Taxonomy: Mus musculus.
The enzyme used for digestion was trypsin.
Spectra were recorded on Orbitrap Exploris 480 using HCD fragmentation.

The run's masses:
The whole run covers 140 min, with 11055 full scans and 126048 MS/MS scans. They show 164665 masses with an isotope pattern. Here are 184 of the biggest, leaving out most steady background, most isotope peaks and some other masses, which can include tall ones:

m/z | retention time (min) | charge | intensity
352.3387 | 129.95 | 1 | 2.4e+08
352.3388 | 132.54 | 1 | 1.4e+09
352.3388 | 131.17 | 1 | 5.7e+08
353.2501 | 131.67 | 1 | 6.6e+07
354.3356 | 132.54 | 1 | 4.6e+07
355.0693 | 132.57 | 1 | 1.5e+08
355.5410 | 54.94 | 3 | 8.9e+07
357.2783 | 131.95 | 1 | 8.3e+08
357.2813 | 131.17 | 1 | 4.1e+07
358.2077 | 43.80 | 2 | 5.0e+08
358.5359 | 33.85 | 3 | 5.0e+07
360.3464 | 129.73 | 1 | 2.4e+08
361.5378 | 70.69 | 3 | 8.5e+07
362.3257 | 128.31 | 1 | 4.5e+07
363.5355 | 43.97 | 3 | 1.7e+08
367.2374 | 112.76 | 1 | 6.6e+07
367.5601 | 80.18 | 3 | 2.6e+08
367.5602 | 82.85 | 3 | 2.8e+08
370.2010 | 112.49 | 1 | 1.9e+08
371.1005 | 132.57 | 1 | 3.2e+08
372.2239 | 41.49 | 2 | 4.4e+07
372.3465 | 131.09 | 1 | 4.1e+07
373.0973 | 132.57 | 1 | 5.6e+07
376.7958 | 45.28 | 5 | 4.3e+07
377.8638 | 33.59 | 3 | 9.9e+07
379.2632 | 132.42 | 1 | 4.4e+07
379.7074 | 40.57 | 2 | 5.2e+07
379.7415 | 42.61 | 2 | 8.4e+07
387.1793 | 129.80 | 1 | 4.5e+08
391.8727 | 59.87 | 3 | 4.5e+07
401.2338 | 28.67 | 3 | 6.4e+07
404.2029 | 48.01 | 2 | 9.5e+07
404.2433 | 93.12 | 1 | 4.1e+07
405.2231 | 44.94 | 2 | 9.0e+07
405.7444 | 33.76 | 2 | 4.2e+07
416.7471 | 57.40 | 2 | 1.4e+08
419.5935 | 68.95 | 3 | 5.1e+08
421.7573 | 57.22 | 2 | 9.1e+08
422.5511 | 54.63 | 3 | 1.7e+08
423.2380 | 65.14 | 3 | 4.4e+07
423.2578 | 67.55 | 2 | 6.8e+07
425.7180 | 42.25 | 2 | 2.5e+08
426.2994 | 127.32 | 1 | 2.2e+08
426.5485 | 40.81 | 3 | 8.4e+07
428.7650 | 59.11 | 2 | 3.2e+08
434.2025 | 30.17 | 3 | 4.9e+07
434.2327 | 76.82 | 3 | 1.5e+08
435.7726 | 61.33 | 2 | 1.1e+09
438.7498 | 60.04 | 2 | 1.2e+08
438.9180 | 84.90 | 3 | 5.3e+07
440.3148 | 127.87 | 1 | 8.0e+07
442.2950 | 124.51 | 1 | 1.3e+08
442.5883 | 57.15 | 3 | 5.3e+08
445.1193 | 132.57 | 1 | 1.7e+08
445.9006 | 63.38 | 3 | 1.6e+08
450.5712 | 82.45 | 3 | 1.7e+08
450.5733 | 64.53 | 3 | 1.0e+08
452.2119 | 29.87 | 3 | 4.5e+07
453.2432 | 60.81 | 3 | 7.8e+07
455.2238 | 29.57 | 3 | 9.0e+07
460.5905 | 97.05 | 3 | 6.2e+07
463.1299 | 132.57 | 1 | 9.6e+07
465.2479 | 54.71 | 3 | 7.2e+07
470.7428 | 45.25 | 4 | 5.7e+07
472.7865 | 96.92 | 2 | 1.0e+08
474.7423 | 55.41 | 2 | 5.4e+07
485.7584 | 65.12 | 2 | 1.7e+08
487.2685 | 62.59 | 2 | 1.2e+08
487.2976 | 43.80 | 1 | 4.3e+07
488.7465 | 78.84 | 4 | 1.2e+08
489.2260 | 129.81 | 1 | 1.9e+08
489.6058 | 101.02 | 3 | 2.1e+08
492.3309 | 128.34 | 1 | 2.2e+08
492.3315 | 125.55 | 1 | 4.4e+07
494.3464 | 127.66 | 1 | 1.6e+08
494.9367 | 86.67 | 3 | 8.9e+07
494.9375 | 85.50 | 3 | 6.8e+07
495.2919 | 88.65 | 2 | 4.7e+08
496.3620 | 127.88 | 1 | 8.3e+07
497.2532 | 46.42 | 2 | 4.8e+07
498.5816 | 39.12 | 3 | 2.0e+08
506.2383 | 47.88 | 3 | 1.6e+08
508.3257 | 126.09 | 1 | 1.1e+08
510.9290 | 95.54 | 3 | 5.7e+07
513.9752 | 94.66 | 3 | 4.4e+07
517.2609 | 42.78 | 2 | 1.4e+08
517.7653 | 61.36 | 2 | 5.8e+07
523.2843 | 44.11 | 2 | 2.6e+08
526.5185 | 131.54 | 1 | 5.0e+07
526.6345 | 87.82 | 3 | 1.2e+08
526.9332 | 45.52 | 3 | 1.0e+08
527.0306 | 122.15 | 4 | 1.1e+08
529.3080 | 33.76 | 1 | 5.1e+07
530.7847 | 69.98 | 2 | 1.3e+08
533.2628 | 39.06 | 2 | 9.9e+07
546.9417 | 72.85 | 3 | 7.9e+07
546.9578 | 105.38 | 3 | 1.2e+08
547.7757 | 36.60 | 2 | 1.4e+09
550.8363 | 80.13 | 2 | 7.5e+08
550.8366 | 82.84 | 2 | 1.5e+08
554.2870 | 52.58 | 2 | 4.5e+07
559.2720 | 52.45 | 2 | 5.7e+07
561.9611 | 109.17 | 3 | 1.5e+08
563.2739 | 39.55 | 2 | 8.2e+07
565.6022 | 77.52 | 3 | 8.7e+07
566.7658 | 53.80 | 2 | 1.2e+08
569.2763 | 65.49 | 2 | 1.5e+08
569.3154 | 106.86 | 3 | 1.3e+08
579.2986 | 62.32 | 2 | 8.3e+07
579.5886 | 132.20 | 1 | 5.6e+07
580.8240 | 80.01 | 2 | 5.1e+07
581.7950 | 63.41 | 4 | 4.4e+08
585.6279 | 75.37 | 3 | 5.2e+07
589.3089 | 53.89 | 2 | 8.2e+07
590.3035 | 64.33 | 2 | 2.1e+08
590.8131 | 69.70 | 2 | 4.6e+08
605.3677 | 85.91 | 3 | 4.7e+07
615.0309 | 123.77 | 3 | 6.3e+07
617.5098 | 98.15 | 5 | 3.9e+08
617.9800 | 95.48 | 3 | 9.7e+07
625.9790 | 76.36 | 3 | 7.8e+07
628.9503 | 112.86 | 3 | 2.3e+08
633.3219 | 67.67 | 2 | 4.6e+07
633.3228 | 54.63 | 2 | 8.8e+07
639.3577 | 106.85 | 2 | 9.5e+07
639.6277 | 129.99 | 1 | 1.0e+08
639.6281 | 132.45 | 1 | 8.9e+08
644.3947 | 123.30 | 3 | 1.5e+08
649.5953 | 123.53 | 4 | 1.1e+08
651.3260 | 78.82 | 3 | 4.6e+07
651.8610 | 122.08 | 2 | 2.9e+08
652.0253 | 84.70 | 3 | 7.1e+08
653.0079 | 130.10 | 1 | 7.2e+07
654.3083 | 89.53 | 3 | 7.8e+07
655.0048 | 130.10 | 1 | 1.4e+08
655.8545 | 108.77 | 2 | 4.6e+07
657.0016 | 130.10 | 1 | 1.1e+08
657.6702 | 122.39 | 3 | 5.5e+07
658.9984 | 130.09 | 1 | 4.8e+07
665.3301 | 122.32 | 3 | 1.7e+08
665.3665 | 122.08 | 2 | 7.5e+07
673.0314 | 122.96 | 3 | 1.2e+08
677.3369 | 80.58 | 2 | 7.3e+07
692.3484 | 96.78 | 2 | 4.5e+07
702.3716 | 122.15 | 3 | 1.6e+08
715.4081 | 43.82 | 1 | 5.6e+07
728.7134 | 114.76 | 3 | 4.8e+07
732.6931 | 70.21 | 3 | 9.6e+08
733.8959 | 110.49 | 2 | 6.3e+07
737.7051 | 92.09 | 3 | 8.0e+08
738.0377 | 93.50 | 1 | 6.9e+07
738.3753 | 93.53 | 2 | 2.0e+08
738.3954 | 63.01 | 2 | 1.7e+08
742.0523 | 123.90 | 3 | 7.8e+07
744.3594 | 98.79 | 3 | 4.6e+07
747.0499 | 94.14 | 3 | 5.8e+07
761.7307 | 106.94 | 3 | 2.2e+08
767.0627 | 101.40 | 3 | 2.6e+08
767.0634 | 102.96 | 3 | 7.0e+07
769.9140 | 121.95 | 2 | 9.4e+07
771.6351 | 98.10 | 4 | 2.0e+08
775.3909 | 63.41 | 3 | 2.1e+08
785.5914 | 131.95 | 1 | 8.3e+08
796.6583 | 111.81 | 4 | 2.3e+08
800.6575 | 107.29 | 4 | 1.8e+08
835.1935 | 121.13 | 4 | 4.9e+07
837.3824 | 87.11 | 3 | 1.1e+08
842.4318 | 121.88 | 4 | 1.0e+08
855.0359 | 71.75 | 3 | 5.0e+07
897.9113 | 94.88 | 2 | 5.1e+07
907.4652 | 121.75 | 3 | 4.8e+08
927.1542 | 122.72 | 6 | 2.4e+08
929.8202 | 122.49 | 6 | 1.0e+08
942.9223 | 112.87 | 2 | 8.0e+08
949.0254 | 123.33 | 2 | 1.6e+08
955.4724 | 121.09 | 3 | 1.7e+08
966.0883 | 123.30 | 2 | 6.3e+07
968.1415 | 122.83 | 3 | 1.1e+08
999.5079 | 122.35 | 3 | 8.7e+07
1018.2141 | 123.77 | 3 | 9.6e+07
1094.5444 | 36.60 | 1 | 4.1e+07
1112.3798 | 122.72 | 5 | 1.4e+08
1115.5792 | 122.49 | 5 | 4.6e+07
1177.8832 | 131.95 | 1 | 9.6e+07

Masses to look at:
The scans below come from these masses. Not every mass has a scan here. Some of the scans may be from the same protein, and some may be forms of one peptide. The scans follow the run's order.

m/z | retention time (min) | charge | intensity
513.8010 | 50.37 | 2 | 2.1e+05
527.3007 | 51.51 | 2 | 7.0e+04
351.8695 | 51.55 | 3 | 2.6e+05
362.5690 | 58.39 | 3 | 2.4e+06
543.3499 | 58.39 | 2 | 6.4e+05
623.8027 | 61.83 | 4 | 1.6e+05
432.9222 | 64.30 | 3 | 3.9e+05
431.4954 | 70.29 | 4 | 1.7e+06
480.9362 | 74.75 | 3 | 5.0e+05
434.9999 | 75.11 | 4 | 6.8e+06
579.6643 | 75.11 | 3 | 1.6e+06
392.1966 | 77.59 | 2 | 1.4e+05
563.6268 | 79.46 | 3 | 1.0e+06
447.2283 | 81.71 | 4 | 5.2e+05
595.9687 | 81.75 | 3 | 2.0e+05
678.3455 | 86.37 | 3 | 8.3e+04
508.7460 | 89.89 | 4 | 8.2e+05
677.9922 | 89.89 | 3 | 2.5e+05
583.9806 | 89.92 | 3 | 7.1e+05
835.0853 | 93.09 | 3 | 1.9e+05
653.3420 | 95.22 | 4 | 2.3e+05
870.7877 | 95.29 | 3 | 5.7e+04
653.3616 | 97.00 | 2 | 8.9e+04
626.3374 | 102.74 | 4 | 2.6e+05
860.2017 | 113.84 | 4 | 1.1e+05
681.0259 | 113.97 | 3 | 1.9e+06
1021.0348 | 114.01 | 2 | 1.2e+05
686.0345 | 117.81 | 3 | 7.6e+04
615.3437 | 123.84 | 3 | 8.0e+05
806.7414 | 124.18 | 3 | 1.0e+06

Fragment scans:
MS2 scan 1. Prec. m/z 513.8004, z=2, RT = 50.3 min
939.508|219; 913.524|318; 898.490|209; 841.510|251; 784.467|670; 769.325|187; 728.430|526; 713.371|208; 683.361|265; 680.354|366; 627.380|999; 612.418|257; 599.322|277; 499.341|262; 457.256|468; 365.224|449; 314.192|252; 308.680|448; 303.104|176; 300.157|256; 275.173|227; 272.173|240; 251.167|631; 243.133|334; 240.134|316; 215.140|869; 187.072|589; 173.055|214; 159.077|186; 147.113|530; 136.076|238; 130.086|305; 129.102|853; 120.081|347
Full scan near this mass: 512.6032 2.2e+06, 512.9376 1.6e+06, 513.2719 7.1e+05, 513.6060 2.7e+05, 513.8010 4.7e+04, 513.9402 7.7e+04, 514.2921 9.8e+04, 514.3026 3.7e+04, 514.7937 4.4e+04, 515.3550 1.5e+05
Suggested sequence: LEGDIKVPR - 0.99
Protein: AHNAK nucleoprotein (Ahnak, E9Q616)
Assignments:
939.508|219 none; 913.524|318 y8; 898.490|209 none; 841.510|251 none; 784.467|670 y7; 769.325|187 none; 728.430|526 none; 713.371|208 none; 683.361|265 none; 680.354|366 none; 627.380|999 none; 612.418|257 y5; 599.322|277 none; 499.341|262 y4; 457.256|468 y8^2+; 365.224|449 none; 314.192|252 none; 308.680|448 none; 303.104|176 none; 300.157|256 b3; 275.173|227 none; 272.173|240 y2; 251.167|631 none; 243.133|334 b2; 240.134|316 none; 215.140|869 a2; 187.072|589 none; 173.055|214 none; 159.077|186 none; 147.113|530 none; 136.076|238 none; 130.086|305 none; 129.102|853 none; 120.081|347 none

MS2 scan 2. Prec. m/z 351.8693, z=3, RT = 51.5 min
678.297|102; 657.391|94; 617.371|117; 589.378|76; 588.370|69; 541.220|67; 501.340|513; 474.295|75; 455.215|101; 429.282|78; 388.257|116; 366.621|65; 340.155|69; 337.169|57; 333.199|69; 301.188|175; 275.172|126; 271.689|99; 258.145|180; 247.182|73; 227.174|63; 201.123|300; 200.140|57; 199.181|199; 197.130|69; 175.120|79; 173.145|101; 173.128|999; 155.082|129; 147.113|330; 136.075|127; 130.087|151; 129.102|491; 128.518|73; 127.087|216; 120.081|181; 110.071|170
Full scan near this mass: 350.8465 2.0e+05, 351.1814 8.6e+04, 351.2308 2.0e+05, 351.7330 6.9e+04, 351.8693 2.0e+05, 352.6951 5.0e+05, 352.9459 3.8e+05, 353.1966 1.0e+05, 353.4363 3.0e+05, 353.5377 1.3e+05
Suggested sequence: GPELDLKGPK - 0.99
Protein: AHNAK nucleoprotein (Ahnak, E9Q616)
Assignments:
678.297|102 none; 657.391|94 y6; 617.371|117 none; 589.378|76 none; 588.370|69 none; 541.220|67 none; 501.340|513 none; 474.295|75 none; 455.215|101 int PELD; 429.282|78 y4; 388.257|116 none; 366.621|65 none; 340.155|69 none; 337.169|57 none; 333.199|69 none; 301.188|175 y3; 275.172|126 none; 271.689|99 y5^2+; 258.145|180 none; 247.182|73 none; 227.174|63 none; 201.123|300 none; 200.140|57 none; 199.181|199 none; 197.130|69 none; 175.120|79 none; 173.145|101 none; 173.128|999 none; 155.082|129 b2; 147.113|330 y1; 136.075|127 none; 130.087|151 y1-NH3; 129.102|491 y1-H2O; 128.518|73 none; 127.087|216 a2; 120.081|181 none; 110.071|170 none

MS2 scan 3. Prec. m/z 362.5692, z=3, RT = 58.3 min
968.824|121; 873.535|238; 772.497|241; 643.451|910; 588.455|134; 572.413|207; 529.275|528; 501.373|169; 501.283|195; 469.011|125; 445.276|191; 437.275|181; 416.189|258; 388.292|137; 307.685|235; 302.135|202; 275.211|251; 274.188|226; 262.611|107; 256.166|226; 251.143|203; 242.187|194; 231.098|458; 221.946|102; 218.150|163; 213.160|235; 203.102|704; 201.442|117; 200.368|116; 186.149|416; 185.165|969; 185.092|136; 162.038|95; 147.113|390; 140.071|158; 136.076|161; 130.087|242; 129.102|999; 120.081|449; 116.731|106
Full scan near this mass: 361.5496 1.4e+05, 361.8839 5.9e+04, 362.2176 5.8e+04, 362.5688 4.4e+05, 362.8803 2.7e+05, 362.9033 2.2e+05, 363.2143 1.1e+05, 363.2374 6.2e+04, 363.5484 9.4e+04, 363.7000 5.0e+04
Suggested sequence: VITEAAILKK - 0.99
Protein: Protein Niban 1 (Niban1, Q3UW53)
Assignments:
968.824|121 none; 873.535|238 y8; 772.497|241 y7; 643.451|910 y6; 588.455|134 none; 572.413|207 y5; 529.275|528 none; 501.373|169 y4; 501.283|195 none; 469.011|125 none; 445.276|191 none; 437.275|181 y8^2+; 416.189|258 none; 388.292|137 y3; 307.685|235 none; 302.135|202 int TEA; 275.211|251 y2; 274.188|226 none; 262.611|107 none; 256.166|226 int AAI; 251.143|203 none; 242.187|194 none; 231.098|458 none; 221.946|102 none; 218.150|163 none; 213.160|235 b2; 203.102|704 none; 201.442|117 none; 200.368|116 none; 186.149|416 none; 185.165|969 a2; 185.092|136 none; 162.038|95 none; 147.113|390 y1; 140.071|158 none; 136.076|161 none; 130.087|242 y1-NH3; 129.102|999 y1-H2O; 120.081|449 none; 116.731|106 none

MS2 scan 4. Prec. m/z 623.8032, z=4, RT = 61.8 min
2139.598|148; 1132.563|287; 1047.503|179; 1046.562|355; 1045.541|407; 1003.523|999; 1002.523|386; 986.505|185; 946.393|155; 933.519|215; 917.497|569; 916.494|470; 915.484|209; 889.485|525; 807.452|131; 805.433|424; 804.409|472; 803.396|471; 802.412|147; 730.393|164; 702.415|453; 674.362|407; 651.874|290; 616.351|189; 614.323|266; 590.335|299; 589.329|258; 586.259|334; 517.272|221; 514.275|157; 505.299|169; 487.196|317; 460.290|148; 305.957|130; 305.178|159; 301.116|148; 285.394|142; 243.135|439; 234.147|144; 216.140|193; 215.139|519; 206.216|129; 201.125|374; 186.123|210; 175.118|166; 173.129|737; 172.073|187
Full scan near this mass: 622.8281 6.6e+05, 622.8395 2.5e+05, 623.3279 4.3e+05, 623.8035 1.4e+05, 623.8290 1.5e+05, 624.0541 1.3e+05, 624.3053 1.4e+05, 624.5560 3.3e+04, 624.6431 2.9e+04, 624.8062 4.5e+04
Suggested sequence: GHYEVTGSDDEAGKLQGSGVSLASK - 0.90
Protein: AHNAK nucleoprotein (Ahnak, E9Q616)
Assignments:
2139.598|148 none; 1132.563|287 none; 1047.503|179 none; 1046.562|355 none; 1045.541|407 none; 1003.523|999 y21^2+; 1002.523|386 none; 986.505|185 none; 946.393|155 b9; 933.519|215 none; 917.497|569 none; 916.494|470 none; 915.484|209 y10-H2O; 889.485|525 none; 807.452|131 none; 805.433|424 y9; 804.409|472 none; 803.396|471 none; 802.412|147 none; 730.393|164 none; 702.415|453 none; 674.362|407 none; 651.874|290 y14^2+; 616.351|189 y13^2+; 614.323|266 none; 590.335|299 none; 589.329|258 none; 586.259|334 b5; 517.272|221 none; 514.275|157 none; 505.299|169 y5; 487.196|317 b4; 460.290|148 none; 305.957|130 none; 305.178|159 y3; 301.116|148 none; 285.394|142 none; 243.135|439 none; 234.147|144 y2; 216.140|193 none; 215.139|519 none; 206.216|129 none; 201.125|374 y4-NH3^2+; 186.123|210 none; 175.118|166 none; 173.129|737 none; 172.073|187 none

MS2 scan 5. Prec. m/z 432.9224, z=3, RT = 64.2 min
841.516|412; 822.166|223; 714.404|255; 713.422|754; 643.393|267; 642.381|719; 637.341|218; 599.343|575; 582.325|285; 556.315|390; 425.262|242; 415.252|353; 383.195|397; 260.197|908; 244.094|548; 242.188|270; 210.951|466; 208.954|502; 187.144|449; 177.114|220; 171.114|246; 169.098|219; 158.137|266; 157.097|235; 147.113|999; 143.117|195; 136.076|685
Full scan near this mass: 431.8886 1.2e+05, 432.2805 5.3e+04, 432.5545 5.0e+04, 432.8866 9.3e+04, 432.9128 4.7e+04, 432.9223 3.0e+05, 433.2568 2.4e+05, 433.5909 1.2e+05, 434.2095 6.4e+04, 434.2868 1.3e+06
Suggested sequence: VGGEIKAPAVDIK - 0.99
Protein: AHNAK nucleoprotein (Ahnak, E9Q616)
Assignments:
841.516|412 y8; 822.166|223 none; 714.404|255 none; 713.422|754 y7; 643.393|267 none; 642.381|719 y6; 637.341|218 none; 599.343|575 y12^2+; 582.325|285 none; 556.315|390 none; 425.262|242 none; 415.252|353 none; 383.195|397 int PAVD; 260.197|908 y2; 244.094|548 int GGE; 242.188|270 y2-H2O; 210.951|466 none; 208.954|502 none; 187.144|449 none; 177.114|220 none; 171.114|246 int AV; 169.098|219 int AP; 158.137|266 none; 157.097|235 b2; 147.113|999 y1; 143.117|195 int AV-CO; 136.076|685 none

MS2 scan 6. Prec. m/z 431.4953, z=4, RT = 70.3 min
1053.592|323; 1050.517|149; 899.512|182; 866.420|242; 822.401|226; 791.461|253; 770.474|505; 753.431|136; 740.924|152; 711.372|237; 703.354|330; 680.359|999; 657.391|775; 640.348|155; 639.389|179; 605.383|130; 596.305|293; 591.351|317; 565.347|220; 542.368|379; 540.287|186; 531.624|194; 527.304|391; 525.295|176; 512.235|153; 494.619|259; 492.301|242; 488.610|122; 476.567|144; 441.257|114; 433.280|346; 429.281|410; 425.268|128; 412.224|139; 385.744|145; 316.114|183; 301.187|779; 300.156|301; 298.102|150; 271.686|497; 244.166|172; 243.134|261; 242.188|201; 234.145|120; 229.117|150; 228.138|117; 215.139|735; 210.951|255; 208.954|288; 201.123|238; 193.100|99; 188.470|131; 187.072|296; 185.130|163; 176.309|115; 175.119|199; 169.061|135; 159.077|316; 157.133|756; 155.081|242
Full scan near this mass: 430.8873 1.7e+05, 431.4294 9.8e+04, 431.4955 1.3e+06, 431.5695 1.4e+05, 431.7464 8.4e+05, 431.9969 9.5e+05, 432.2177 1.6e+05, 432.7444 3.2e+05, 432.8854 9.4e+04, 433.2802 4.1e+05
Relative to scan 2, this peptide measures about 669.37 Da heavier. Recurring here: that scan's y3, y4, y5^2+ and y6.
Suggested sequence: IEGELKGPELDLKGPK - 0.99
Protein: AHNAK nucleoprotein (Ahnak, E9Q616)
Assignments:
1053.592|323 y10; 1050.517|149 none; 899.512|182 y8; 866.420|242 none; 822.401|226 none; 791.461|253 none; 770.474|505 y7; 753.431|136 none; 740.924|152 y14^2+; 711.372|237 none; 703.354|330 none; 680.359|999 none; 657.391|775 y6; 640.348|155 none; 639.389|179 y6-H2O; 605.383|130 none; 596.305|293 none; 591.351|317 y11^2+; 565.347|220 none; 542.368|379 y5; 540.287|186 none; 531.624|194 none; 527.304|391 y10^2+; 525.295|176 none; 512.235|153 none; 494.619|259 none; 492.301|242 none; 488.610|122 none; 476.567|144 none; 441.257|114 y8-H2O^2+; 433.280|346 none; 429.281|410 y4; 425.268|128 none; 412.224|139 none; 385.744|145 y7^2+; 316.114|183 int EGE; 301.187|779 y3; 300.156|301 b3; 298.102|150 int EGE-H2O; 271.686|497 y5^2+; 244.166|172 y2; 243.134|261 b2; 242.188|201 int LK; 234.145|120 none; 229.117|150 int LD; 228.138|117 none; 215.139|735 a2; 210.951|255 none; 208.954|288 none; 201.123|238 int LD-CO; 193.100|99 none; 188.470|131 none; 187.072|296 int EG; 185.130|163 none; 176.309|115 none; 175.119|199 none; 169.061|135 int EG-H2O; 159.077|316 int EG-CO; 157.133|756 none; 155.081|242 int GP

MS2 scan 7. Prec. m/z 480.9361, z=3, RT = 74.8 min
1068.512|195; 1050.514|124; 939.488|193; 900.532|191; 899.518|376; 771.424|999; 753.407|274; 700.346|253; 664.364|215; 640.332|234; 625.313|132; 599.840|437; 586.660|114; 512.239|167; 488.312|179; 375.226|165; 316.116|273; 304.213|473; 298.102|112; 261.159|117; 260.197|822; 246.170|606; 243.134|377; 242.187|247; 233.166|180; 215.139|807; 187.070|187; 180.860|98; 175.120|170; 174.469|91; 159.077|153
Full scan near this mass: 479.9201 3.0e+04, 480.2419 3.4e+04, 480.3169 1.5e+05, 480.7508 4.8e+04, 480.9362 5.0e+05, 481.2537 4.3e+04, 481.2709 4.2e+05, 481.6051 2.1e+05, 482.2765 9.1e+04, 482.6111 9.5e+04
Compared with scan 6, this peptide measures about 282.17 Da lighter. The peaks in common include scan 6's b2. Moved by the same mass, divided by the ion's charge: scan 6's y5 to 260.197 (y2 here), y6 to 375.226 (y3 here), y7 to 488.312 (y4 here), y10 to 771.424 (y7 here), y14^2+ to 599.840 (y11^2+ here).
Suggested sequence: IEGELKGPELDLK - 0.99
Protein: AHNAK nucleoprotein (Ahnak, E9Q616)
Assignments:
1068.512|195 none; 1050.514|124 none; 939.488|193 none; 900.532|191 none; 899.518|376 y8; 771.424|999 y7; 753.407|274 y7-H2O; 700.346|253 none; 664.364|215 y12^2+; 640.332|234 none; 625.313|132 none; 599.840|437 y11^2+; 586.660|114 none; 512.239|167 none; 488.312|179 y4; 375.226|165 y3; 316.116|273 int EGE; 304.213|473 none; 298.102|112 int EGE-H2O; 261.159|117 none; 260.197|822 y2; 246.170|606 none; 243.134|377 b2; 242.187|247 y2-H2O; 233.166|180 none; 215.139|807 a2; 187.070|187 int EG; 180.860|98 none; 175.120|170 none; 174.469|91 none; 159.077|153 int EG-CO

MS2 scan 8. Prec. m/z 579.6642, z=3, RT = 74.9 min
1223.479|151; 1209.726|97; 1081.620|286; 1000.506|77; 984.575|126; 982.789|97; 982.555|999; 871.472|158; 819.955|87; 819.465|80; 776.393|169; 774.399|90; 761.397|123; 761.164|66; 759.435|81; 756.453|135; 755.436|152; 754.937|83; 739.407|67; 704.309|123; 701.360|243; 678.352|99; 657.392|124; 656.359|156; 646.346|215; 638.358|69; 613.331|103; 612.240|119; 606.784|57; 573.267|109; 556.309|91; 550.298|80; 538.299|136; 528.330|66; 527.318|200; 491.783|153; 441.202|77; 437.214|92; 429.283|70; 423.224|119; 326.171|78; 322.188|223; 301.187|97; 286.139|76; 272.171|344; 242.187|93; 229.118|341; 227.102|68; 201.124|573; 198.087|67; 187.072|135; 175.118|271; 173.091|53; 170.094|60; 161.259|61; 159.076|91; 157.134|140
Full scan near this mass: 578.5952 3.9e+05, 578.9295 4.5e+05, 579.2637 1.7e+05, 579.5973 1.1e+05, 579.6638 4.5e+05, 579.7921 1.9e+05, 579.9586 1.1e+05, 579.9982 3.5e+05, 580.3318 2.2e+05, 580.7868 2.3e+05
Suggested sequence: VEGEIKVPEVDIKGPK - 0.99
Protein: AHNAK nucleoprotein (Ahnak, E9Q616)
Assignments:
1223.479|151 none; 1209.726|97 y11; 1081.620|286 y10; 1000.506|77 none; 984.575|126 none; 982.789|97 none; 982.555|999 y9; 871.472|158 none; 819.955|87 none; 819.465|80 y15^2+; 776.393|169 none; 774.399|90 none; 761.397|123 none; 761.164|66 none; 759.435|81 none; 756.453|135 y7; 755.436|152 b7; 754.937|83 y14^2+; 739.407|67 none; 704.309|123 none; 701.360|243 none; 678.352|99 none; 657.392|124 y6; 656.359|156 b6; 646.346|215 b12-NH3^2+; 638.358|69 b6-H2O; 613.331|103 none; 612.240|119 none; 606.784|57 none; 573.267|109 none; 556.309|91 none; 550.298|80 none; 538.299|136 none; 528.330|66 none; 527.318|200 none; 491.783|153 y9^2+; 441.202|77 none; 437.214|92 none; 429.283|70 y4; 423.224|119 none; 326.171|78 int VPE; 322.188|223 none; 301.187|97 y3; 286.139|76 b3; 272.171|344 none; 242.187|93 int IK; 229.118|341 b2; 227.102|68 int PE; 201.124|573 a2; 198.087|67 none; 187.072|135 int EG; 175.118|271 none; 173.091|53 none; 170.094|60 none; 161.259|61 none; 159.076|91 int EG-CO; 157.134|140 none

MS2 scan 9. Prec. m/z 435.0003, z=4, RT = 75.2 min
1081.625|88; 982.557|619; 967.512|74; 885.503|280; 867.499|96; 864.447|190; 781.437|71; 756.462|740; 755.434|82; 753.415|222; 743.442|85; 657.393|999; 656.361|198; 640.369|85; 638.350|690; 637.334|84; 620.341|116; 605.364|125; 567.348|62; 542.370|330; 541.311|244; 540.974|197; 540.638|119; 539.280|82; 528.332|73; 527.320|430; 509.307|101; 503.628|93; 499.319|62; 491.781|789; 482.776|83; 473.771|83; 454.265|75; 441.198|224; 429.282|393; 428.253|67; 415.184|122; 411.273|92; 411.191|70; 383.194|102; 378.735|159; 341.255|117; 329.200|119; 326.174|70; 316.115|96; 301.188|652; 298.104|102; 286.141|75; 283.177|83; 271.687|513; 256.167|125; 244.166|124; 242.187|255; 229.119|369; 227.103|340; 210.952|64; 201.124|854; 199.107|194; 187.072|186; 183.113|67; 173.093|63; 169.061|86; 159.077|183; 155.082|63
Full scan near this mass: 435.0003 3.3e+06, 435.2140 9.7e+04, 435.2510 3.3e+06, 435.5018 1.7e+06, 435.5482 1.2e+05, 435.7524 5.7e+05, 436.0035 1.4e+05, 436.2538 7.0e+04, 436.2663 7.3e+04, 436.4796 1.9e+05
The same neutral mass as scan 8, in a different charge state and at about the same time. Shared peaks include scan 8's b7, y3, y4, y6, y7, y9, y9^2+ and y10.
Suggested sequence: VEGEIKVPEVDIKGPK - 0.99
Protein: AHNAK nucleoprotein (Ahnak, E9Q616)
Assignments:
1081.625|88 y10; 982.557|619 y9; 967.512|74 none; 885.503|280 y8; 867.499|96 y8-H2O; 864.447|190 none; 781.437|71 none; 756.462|740 y7; 755.434|82 b7; 753.415|222 none; 743.442|85 none; 657.393|999 y6; 656.361|198 b6; 640.369|85 y6-NH3; 638.350|690 b6-H2O; 637.334|84 none; 620.341|116 none; 605.364|125 y11^2+; 567.348|62 none; 542.370|330 y5; 541.311|244 y10^2+; 540.974|197 none; 540.638|119 none; 539.280|82 none; 528.332|73 none; 527.320|430 none; 509.307|101 none; 503.628|93 y14^3+; 499.319|62 none; 491.781|789 y9^2+; 482.776|83 y9-H2O^2+; 473.771|83 none; 454.265|75 int KVPE; 441.198|224 int PEVD; 429.282|393 y4; 428.253|67 int GEIK; 415.184|122 b4; 411.273|92 y4-H2O; 411.191|70 none; 383.194|102 none; 378.735|159 y7^2+; 341.255|117 int IKV; 329.200|119 y6^2+; 326.174|70 none; 316.115|96 int EGE; 301.188|652 y3; 298.104|102 int EGE-H2O; 286.141|75 b3; 283.177|83 y3-H2O; 271.687|513 y5^2+; 256.167|125 none; 244.166|124 y2; 242.187|255 int IK; 229.119|369 b2; 227.103|340 int PE; 210.952|64 none; 201.124|854 a2; 199.107|194 int PE-CO; 187.072|186 int EG; 183.113|67 none; 173.093|63 none; 169.061|86 int EG-H2O; 159.077|183 int EG-CO; 155.082|63 int GP

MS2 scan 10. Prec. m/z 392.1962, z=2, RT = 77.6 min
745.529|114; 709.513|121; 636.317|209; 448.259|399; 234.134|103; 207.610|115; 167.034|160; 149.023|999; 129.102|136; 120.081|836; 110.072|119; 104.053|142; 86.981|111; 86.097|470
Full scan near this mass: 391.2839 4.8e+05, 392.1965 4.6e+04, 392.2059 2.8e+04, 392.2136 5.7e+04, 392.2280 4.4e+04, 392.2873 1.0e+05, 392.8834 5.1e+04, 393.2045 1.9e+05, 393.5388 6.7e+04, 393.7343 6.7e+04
Suggested sequence: FGMPGFK - 0.75
Protein: AHNAK nucleoprotein (Ahnak, E9Q616), if the peptide is right
Assignments:
745.529|114 none; 709.513|121 none; 636.317|209 y6; 448.259|399 y4; 234.134|103 none; 207.610|115 none; 167.034|160 none; 149.023|999 none; 129.102|136 y1-H2O; 120.081|836 imm F; 110.072|119 none; 104.053|142 imm M; 86.981|111 none; 86.097|470 none

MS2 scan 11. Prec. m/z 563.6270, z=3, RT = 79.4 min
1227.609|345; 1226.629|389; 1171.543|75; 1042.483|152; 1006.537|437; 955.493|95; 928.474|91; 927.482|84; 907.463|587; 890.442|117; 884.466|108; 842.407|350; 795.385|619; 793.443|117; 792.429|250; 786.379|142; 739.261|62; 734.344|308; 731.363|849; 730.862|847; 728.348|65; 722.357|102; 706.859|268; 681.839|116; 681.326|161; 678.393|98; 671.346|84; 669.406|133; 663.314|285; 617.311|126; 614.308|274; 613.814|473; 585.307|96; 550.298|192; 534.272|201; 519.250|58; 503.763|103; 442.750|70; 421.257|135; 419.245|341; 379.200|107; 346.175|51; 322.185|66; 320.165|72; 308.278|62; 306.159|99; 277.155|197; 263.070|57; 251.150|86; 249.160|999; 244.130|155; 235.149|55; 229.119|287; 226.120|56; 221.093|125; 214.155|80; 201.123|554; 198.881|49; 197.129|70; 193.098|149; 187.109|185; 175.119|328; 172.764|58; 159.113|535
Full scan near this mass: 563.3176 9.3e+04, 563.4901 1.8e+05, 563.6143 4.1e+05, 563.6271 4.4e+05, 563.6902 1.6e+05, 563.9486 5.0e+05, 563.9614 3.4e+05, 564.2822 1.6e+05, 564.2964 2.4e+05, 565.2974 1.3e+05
Suggested sequence: YISVGYVDNKEFVR - 0.99
Protein: H-2 class I histocompatibility antigen, D-B alpha chain (H2-D1, P01899) (or a close relative)
Assignments:
1227.609|345 none; 1226.629|389 y10; 1171.543|75 none; 1042.483|152 none; 1006.537|437 y8; 955.493|95 none; 928.474|91 none; 927.482|84 none; 907.463|587 y7; 890.442|117 y7-NH3; 884.466|108 none; 842.407|350 none; 795.385|619 none; 793.443|117 none; 792.429|250 y6; 786.379|142 none; 739.261|62 none; 734.344|308 none; 731.363|849 none; 730.862|847 none; 728.348|65 none; 722.357|102 none; 706.859|268 y12^2+; 681.839|116 none; 681.326|161 none; 678.393|98 y5; 671.346|84 none; 669.406|133 none; 663.314|285 none; 617.311|126 none; 614.308|274 none; 613.814|473 y10^2+; 585.307|96 y9^2+; 550.298|192 y4; 534.272|201 none; 519.250|58 none; 503.763|103 y8^2+; 442.750|70 none; 421.257|135 y3; 419.245|341 none; 379.200|107 none; 346.175|51 b3-H2O; 322.185|66 none; 320.165|72 none; 308.278|62 none; 306.159|99 none; 277.155|197 b2; 263.070|57 none; 251.150|86 none; 249.160|999 a2; 244.130|155 int SVG; 235.149|55 none; 229.119|287 none; 226.120|56 int SVG-H2O; 221.093|125 none; 214.155|80 none; 201.123|554 none; 198.881|49 none; 197.129|70 none; 193.098|149 none; 187.109|185 none; 175.119|328 y1; 172.764|58 none; 159.113|535 none

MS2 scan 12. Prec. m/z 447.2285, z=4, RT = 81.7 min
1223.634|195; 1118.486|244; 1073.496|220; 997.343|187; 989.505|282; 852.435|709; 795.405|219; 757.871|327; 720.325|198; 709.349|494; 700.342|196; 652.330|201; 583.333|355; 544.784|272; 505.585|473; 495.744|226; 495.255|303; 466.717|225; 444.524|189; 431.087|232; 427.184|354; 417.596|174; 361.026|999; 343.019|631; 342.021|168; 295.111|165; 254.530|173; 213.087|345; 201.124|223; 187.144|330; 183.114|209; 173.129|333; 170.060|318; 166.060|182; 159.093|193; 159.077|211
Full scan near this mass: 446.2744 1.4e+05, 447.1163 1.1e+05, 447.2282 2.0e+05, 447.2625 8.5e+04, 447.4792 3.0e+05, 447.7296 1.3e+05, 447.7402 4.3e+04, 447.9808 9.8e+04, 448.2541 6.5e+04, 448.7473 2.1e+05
Suggested sequence: ISAPDVDVHGPDWHLK - 0.99
Protein: AHNAK nucleoprotein (Ahnak, E9Q616)
Assignments:
1223.634|195 none; 1118.486|244 none; 1073.496|220 none; 997.343|187 none; 989.505|282 y8; 852.435|709 y7; 795.405|219 y6; 757.871|327 y13^2+; 720.325|198 none; 709.349|494 y12^2+; 700.342|196 y12-H2O^2+; 652.330|201 none; 583.333|355 y4; 544.784|272 y9^2+; 505.585|473 y13^3+; 495.744|226 none; 495.255|303 y8^2+; 466.717|225 none; 444.524|189 none; 431.087|232 none; 427.184|354 int PDVD; 417.596|174 none; 361.026|999 none; 343.019|631 none; 342.021|168 none; 295.111|165 none; 254.530|173 none; 213.087|345 int PD; 201.124|223 b2; 187.144|330 none; 183.114|209 b2-H2O; 173.129|333 a2; 170.060|318 none; 166.060|182 none; 159.093|193 imm W; 159.077|211 int SA

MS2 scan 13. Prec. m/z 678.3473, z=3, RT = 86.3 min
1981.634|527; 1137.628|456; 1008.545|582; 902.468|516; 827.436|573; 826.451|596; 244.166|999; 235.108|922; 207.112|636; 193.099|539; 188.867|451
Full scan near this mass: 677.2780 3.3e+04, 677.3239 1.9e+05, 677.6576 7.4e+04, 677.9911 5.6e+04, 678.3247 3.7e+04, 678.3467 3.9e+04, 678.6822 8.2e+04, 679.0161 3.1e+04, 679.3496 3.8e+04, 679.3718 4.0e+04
Suggested sequence: FSM[Oxidation]PTLKGEGPDVDVSLPK - 0.60
Protein: AHNAK nucleoprotein (Ahnak, E9Q616), if the peptide is right
Assignments:
1981.634|527 none; 1137.628|456 none; 1008.545|582 y10-H2O; 902.468|516 none; 827.436|573 none; 826.451|596 y16^2+; 244.166|999 y2; 235.108|922 b2; 207.112|636 a2; 193.099|539 none; 188.867|451 none

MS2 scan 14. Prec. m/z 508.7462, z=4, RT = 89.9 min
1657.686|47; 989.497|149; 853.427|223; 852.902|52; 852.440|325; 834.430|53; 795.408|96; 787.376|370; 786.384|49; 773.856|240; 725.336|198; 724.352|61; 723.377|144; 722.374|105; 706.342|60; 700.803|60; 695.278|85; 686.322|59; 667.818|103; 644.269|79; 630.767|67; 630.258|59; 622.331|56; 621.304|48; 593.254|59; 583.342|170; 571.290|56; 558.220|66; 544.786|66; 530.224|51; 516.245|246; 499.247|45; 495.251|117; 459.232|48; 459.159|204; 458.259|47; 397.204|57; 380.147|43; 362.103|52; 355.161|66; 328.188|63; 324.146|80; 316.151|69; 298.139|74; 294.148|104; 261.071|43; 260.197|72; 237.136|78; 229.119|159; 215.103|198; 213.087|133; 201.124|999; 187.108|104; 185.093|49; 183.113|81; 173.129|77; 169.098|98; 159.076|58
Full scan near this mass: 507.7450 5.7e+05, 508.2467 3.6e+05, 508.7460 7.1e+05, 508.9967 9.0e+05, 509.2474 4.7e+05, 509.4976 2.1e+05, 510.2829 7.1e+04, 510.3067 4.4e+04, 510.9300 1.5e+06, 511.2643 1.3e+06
Suggested sequence: VDISAPDMDVHGPDWHLK - 0.99
Protein: AHNAK nucleoprotein (Ahnak, E9Q616)
Assignments:
1657.686|47 none; 989.497|149 y8; 853.427|223 none; 852.902|52 y15^2+; 852.440|325 y7; 834.430|53 y7-H2O; 795.408|96 y6; 787.376|370 none; 786.384|49 none; 773.856|240 y13^2+; 725.336|198 y12^2+; 724.352|61 none; 723.377|144 none; 722.374|105 none; 706.342|60 none; 700.803|60 none; 695.278|85 int PDMDVH; 686.322|59 none; 667.818|103 b13^2+; 644.269|79 none; 630.767|67 none; 630.258|59 none; 622.331|56 none; 621.304|48 none; 593.254|59 none; 583.342|170 y4; 571.290|56 none; 558.220|66 none; 544.786|66 y9^2+; 530.224|51 none; 516.245|246 y13^3+; 499.247|45 none; 495.251|117 y8^2+; 459.232|48 none; 459.159|204 none; 458.259|47 none; 397.204|57 b4-H2O; 380.147|43 none; 362.103|52 int DMD; 355.161|66 none; 328.188|63 b3; 324.146|80 none; 316.151|69 int DIS; 298.139|74 int DIS-H2O; 294.148|104 none; 261.071|43 none; 260.197|72 y2; 237.136|78 none; 229.119|159 none; 215.103|198 b2; 213.087|133 none; 201.124|999 none; 187.108|104 a2; 185.093|49 none; 183.113|81 none; 173.129|77 none; 169.098|98 none; 159.076|58 none

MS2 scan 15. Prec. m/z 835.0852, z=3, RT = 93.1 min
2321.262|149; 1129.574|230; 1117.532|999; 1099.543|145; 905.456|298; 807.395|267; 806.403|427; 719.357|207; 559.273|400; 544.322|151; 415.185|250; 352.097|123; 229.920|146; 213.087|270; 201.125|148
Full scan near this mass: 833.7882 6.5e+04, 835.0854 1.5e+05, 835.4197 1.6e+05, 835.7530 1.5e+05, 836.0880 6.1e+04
Suggested sequence: ADLDISGTKVEVSAPDVSIEGSEGK - 0.90
Protein: AHNAK nucleoprotein (Ahnak, E9Q616)
Assignments:
2321.262|149 none; 1129.574|230 b11; 1117.532|999 y11; 1099.543|145 y11-H2O; 905.456|298 y9; 807.395|267 none; 806.403|427 none; 719.357|207 y7; 559.273|400 y11^2+; 544.322|151 none; 415.185|250 b4; 352.097|123 none; 229.920|146 none; 213.087|270 int PD; 201.125|148 int IS

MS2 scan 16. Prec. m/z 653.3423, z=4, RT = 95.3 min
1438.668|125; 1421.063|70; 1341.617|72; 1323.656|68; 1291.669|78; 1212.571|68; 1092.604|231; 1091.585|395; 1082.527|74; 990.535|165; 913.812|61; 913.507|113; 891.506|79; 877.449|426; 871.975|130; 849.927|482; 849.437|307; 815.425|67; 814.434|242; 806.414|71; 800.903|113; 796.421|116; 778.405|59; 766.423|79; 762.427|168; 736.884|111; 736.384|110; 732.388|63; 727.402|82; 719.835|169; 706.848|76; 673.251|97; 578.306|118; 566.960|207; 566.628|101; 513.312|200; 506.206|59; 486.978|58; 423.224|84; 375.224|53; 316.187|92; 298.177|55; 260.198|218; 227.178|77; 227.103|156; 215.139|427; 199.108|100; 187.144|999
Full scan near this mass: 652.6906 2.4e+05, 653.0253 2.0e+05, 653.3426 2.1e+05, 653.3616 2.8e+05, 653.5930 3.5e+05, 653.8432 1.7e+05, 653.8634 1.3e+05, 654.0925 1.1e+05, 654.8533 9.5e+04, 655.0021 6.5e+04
Suggested sequence: LKGEIDASVPEMEADLRGPQVDIK - 0.90
Protein: AHNAK nucleoprotein (Ahnak, E9Q616)
Assignments:
1438.668|125 none; 1421.063|70 none; 1341.617|72 none; 1323.656|68 none; 1291.669|78 none; 1212.571|68 none; 1092.604|231 none; 1091.585|395 none; 1082.527|74 none; 990.535|165 none; 913.812|61 none; 913.507|113 b9; 891.506|79 none; 877.449|426 none; 871.975|130 none; 849.927|482 b16^2+; 849.437|307 y15^2+; 815.425|67 none; 814.434|242 b8; 806.414|71 none; 800.903|113 y14^2+; 796.421|116 b8-H2O; 778.405|59 none; 766.423|79 none; 762.427|168 none; 736.884|111 y13^2+ isotope; 736.384|110 y13^2+; 732.388|63 none; 727.402|82 b7; 719.835|169 none; 706.848|76 none; 673.251|97 int PEMEAD; 578.306|118 none; 566.960|207 none; 566.628|101 y15^3+; 513.312|200 y9^2+; 506.206|59 none; 486.978|58 none; 423.224|84 none; 375.224|53 y3; 316.187|92 none; 298.177|55 none; 260.198|218 y2; 227.178|77 none; 227.103|156 none; 215.139|427 none; 199.108|100 none; 187.144|999 none

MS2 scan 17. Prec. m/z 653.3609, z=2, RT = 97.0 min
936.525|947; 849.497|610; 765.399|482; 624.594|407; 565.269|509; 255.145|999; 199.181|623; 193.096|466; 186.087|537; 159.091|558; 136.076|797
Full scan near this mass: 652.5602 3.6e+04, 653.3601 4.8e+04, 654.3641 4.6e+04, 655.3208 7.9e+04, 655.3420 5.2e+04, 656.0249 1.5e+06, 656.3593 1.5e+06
Suggested sequence: NAALSAVVEIYR - 0.90
Protein: Isoform 2 of CLIP-associating protein 2 (Clasp2, Q8BRT1-5) (or a close relative)
Assignments:
936.525|947 y8; 849.497|610 y7; 765.399|482 none; 624.594|407 none; 565.269|509 none; 255.145|999 none; 199.181|623 none; 193.096|466 none; 186.087|537 b2; 159.091|558 none; 136.076|797 imm Y

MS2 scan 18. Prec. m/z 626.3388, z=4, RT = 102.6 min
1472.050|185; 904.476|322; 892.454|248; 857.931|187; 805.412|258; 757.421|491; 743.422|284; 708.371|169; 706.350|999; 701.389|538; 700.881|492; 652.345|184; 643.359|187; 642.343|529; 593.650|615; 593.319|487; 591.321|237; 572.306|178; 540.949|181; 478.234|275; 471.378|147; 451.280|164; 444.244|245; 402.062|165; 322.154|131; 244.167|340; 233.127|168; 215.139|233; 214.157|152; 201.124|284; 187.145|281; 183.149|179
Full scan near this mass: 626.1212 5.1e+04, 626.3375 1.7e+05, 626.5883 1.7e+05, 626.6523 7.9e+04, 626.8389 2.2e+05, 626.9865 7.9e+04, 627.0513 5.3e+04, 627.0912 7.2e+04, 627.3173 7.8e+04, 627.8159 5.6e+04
Suggested sequence: LEGPHLSLKGPGVDLPSVDLSM[Oxidation]PK - 0.90
Protein: AHNAK nucleoprotein (Ahnak, E9Q616)
Assignments:
1472.050|185 none; 904.476|322 none; 892.454|248 y8; 857.931|187 none; 805.412|258 y7; 757.421|491 b15^2+; 743.422|284 none; 708.371|169 none; 706.350|999 y6; 701.389|538 b14^2+ isotope; 700.881|492 b14^2+; 652.345|184 none; 643.359|187 b13^2+; 642.343|529 y6-CH4SO; 593.650|615 none; 593.319|487 none; 591.321|237 y5; 572.306|178 none; 540.949|181 none; 478.234|275 y4; 471.378|147 none; 451.280|164 none; 444.244|245 none; 402.062|165 none; 322.154|131 none; 244.167|340 y2; 233.127|168 none; 215.139|233 a2; 214.157|152 none; 201.124|284 none; 187.145|281 none; 183.149|179 none

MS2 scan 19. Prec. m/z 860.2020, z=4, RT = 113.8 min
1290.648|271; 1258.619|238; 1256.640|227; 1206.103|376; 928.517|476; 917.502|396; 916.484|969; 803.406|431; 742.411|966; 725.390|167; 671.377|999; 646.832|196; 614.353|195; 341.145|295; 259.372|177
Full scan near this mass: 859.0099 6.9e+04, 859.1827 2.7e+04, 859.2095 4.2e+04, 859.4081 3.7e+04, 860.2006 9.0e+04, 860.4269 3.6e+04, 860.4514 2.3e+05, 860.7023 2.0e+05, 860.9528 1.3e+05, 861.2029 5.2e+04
Suggested sequence: KQGFDLNIPGGEIDTSLKAPDVDVSVAGPDAALK - 0.60
Protein: AHNAK nucleoprotein (Ahnak, E9Q616), if the peptide is right
Assignments:
1290.648|271 b25-NH3^2+; 1258.619|238 none; 1256.640|227 b12; 1206.103|376 b23^2+; 928.517|476 y10; 917.502|396 none; 916.484|969 b8; 803.406|431 b7; 742.411|966 y8; 725.390|167 y8-NH3; 671.377|999 y7; 646.832|196 none; 614.353|195 y6; 341.145|295 int PGGE; 259.372|177 none

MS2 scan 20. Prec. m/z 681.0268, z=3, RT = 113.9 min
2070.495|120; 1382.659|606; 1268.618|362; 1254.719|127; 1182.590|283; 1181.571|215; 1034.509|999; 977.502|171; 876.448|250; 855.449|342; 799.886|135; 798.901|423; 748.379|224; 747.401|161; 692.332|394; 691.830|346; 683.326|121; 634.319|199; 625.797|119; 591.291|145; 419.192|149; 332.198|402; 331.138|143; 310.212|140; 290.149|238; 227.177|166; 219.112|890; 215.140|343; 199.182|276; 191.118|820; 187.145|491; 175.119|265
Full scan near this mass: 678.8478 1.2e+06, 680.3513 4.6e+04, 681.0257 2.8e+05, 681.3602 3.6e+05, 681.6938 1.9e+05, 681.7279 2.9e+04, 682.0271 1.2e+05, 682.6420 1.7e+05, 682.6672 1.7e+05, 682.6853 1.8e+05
Suggested sequence: AFIITINSFGTELSKEDR - 0.99
Protein: V-type proton ATPase subunit d 1 (Atp6v0d1, P51863)
Assignments:
2070.495|120 none; 1382.659|606 y12; 1268.618|362 y11; 1254.719|127 none; 1182.590|283 none; 1181.571|215 y10; 1034.509|999 y9; 977.502|171 y8; 876.448|250 y7; 855.449|342 y15^2+; 799.886|135 none; 798.901|423 y14^2+; 748.379|224 y13^2+; 747.401|161 y6; 692.332|394 y12^2+ isotope; 691.830|346 y12^2+; 683.326|121 y12-NH3^2+; 634.319|199 y5; 625.797|119 y11-H2O^2+; 591.291|145 y10^2+; 419.192|149 y3; 332.198|402 b3; 331.138|143 none; 310.212|140 none; 290.149|238 y2; 227.177|166 int II; 219.112|890 b2; 215.140|343 int IT; 199.182|276 int II-CO; 191.118|820 a2; 187.145|491 int IT-CO; 175.119|265 y1

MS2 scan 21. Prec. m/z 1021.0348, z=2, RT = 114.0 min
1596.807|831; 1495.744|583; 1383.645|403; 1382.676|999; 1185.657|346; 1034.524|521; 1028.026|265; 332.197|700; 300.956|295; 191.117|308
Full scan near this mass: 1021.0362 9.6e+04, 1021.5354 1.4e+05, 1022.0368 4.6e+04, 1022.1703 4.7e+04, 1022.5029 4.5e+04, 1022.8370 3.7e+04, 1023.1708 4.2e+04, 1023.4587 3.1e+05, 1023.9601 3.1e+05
Same neutral mass as scan 20, in a different charge state and at about the same time. The peaks in common include that scan's b3, y9 and y12.
Suggested sequence: AFIITINSFGTELSKEDR - 0.90
Protein: V-type proton ATPase subunit d 1 (Atp6v0d1, P51863)
Assignments:
1596.807|831 y14; 1495.744|583 y13; 1383.645|403 none; 1382.676|999 y12; 1185.657|346 none; 1034.524|521 y9; 1028.026|265 none; 332.197|700 b3; 300.956|295 none; 191.117|308 a2

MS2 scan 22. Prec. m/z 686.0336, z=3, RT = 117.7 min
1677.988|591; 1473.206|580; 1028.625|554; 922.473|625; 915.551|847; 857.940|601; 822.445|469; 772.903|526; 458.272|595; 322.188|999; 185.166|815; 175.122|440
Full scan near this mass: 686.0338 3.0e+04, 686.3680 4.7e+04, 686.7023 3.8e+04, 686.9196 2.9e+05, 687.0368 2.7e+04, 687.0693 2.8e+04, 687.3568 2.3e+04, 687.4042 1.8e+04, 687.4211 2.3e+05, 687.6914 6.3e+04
Suggested sequence: VLEAVTQTLTRYPFDFR - 0.90
Protein: Ectonucleoside triphosphate diphosphohydrolase 2 (Entpd2, O55026)
Assignments:
1677.988|591 none; 1473.206|580 none; 1028.625|554 none; 922.473|625 y15^2+; 915.551|847 none; 857.940|601 y14^2+; 822.445|469 y13^2+; 772.903|526 y12^2+; 458.272|595 none; 322.188|999 y2; 185.166|815 a2; 175.122|440 y1

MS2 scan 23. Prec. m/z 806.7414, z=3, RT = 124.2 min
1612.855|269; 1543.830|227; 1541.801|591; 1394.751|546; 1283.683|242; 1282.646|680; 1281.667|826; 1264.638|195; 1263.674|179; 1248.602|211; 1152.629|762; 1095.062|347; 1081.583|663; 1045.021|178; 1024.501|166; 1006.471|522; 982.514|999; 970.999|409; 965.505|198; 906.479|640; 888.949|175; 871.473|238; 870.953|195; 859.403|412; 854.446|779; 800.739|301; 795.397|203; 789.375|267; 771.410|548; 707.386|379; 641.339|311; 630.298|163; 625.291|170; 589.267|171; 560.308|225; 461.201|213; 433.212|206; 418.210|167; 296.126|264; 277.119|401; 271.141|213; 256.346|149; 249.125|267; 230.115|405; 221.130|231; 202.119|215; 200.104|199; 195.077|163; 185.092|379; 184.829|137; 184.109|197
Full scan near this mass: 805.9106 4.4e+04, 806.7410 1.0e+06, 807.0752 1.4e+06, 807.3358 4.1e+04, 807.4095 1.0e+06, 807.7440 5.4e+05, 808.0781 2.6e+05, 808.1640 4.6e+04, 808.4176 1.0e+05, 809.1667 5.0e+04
Suggested sequence: QTTFEAQAFLEAVQFFRQEK - 0.99
Protein: Protein Niban 1 (Niban1, Q3UW53)
Assignments:
1612.855|269 y13; 1543.830|227 none; 1541.801|591 y12; 1394.751|546 y11; 1283.683|242 none; 1282.646|680 none; 1281.667|826 y10; 1264.638|195 y10-NH3; 1263.674|179 none; 1248.602|211 b11-H2O; 1152.629|762 y9; 1095.062|347 y18^2+; 1081.583|663 y8; 1045.021|178 none; 1024.501|166 none; 1006.471|522 b9-H2O; 982.514|999 y7; 970.999|409 y16^2+; 965.505|198 none; 906.479|640 y15^2+; 888.949|175 none; 871.473|238 none; 870.953|195 y14^2+; 859.403|412 b8-H2O; 854.446|779 y6; 800.739|301 p-H2O^3+; 795.397|203 none; 789.375|267 none; 771.410|548 y12^2+; 707.386|379 y5; 641.339|311 y10^2+; 630.298|163 none; 625.291|170 none; 589.267|171 b5-H2O; 560.308|225 y4; 461.201|213 b4-NH3; 433.212|206 none; 418.210|167 int AQAF; 296.126|264 none; 277.119|401 int FE; 271.141|213 int AQA; 256.346|149 none; 249.125|267 int TF; 230.115|405 b2; 221.130|231 int TF-CO; 202.119|215 a2; 200.104|199 int AQ; 195.077|163 none; 185.092|379 none; 184.829|137 none; 184.109|197 none

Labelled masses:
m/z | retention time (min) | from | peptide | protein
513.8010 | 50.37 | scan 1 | LEGDIKVPR | Ahnak
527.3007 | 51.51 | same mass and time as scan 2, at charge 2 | GPELDLKGPK | Ahnak
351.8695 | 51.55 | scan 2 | GPELDLKGPK | Ahnak
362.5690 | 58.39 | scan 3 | VITEAAILKK | Niban1
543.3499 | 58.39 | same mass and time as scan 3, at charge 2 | VITEAAILKK | Niban1
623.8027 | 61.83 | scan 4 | GHYEVTGSDDEAGKLQGSGVSLASK | Ahnak
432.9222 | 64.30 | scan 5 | VGGEIKAPAVDIK | Ahnak
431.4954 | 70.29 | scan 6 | IEGELKGPELDLKGPK | Ahnak
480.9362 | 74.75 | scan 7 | IEGELKGPELDLK | Ahnak
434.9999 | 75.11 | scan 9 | VEGEIKVPEVDIKGPK | Ahnak
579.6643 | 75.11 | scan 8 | VEGEIKVPEVDIKGPK | Ahnak
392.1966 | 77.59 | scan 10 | FGMPGFK (uncertain) | Ahnak, if the peptide is right
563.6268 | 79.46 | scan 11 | YISVGYVDNKEFVR | H2-D1 (or a close relative)
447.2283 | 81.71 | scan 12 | ISAPDVDVHGPDWHLK | Ahnak
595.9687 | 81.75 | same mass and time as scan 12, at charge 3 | ISAPDVDVHGPDWHLK | Ahnak
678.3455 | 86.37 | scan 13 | FSM[Oxidation]PTLKGEGPDVDVSLPK (uncertain) | Ahnak, if the peptide is right
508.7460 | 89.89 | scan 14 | VDISAPDMDVHGPDWHLK | Ahnak
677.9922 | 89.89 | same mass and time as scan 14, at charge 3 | VDISAPDMDVHGPDWHLK | Ahnak
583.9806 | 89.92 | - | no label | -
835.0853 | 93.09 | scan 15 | ADLDISGTKVEVSAPDVSIEGSEGK | Ahnak
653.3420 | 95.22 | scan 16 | LKGEIDASVPEMEADLRGPQVDIK | Ahnak
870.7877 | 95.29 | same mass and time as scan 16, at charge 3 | LKGEIDASVPEMEADLRGPQVDIK | Ahnak
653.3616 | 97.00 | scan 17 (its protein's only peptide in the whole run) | NAALSAVVEIYR | Clasp2 (or a close relative) (rests on one peptide)
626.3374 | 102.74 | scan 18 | LEGPHLSLKGPGVDLPSVDLSM[Oxidation]PK | Ahnak
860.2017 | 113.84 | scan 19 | KQGFDLNIPGGEIDTSLKAPDVDVSVAGPDAALK (uncertain) | Ahnak, if the peptide is right
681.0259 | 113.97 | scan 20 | AFIITINSFGTELSKEDR | Atp6v0d1
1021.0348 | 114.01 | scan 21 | AFIITINSFGTELSKEDR | Atp6v0d1
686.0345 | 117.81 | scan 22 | VLEAVTQTLTRYPFDFR | Entpd2
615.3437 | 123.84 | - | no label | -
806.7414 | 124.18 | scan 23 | QTTFEAQAFLEAVQFFRQEK | Niban1

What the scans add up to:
- Scans 1, 2, 4, 5, 6, 7, 8, 9, 12, 14, 15, 16 and 18: 12 peptides of AHNAK nucleoprotein (Ahnak, E9Q616). These scans cover residues 775-799, 1597-1609, 1907-1930, 2321-2336, 2590-2605, 3046-3054, 3950-3965, 4076-4093, 5053-5076 and 5600-5624 of its 5656 residues. Scans 10, 13 and 19 may belong here too.
- Scans 3 and 23: 2 peptides of Protein Niban 1 (Niban1, Q3UW53). These scans cover residues 204-223 and 555-564 of its 926 residues.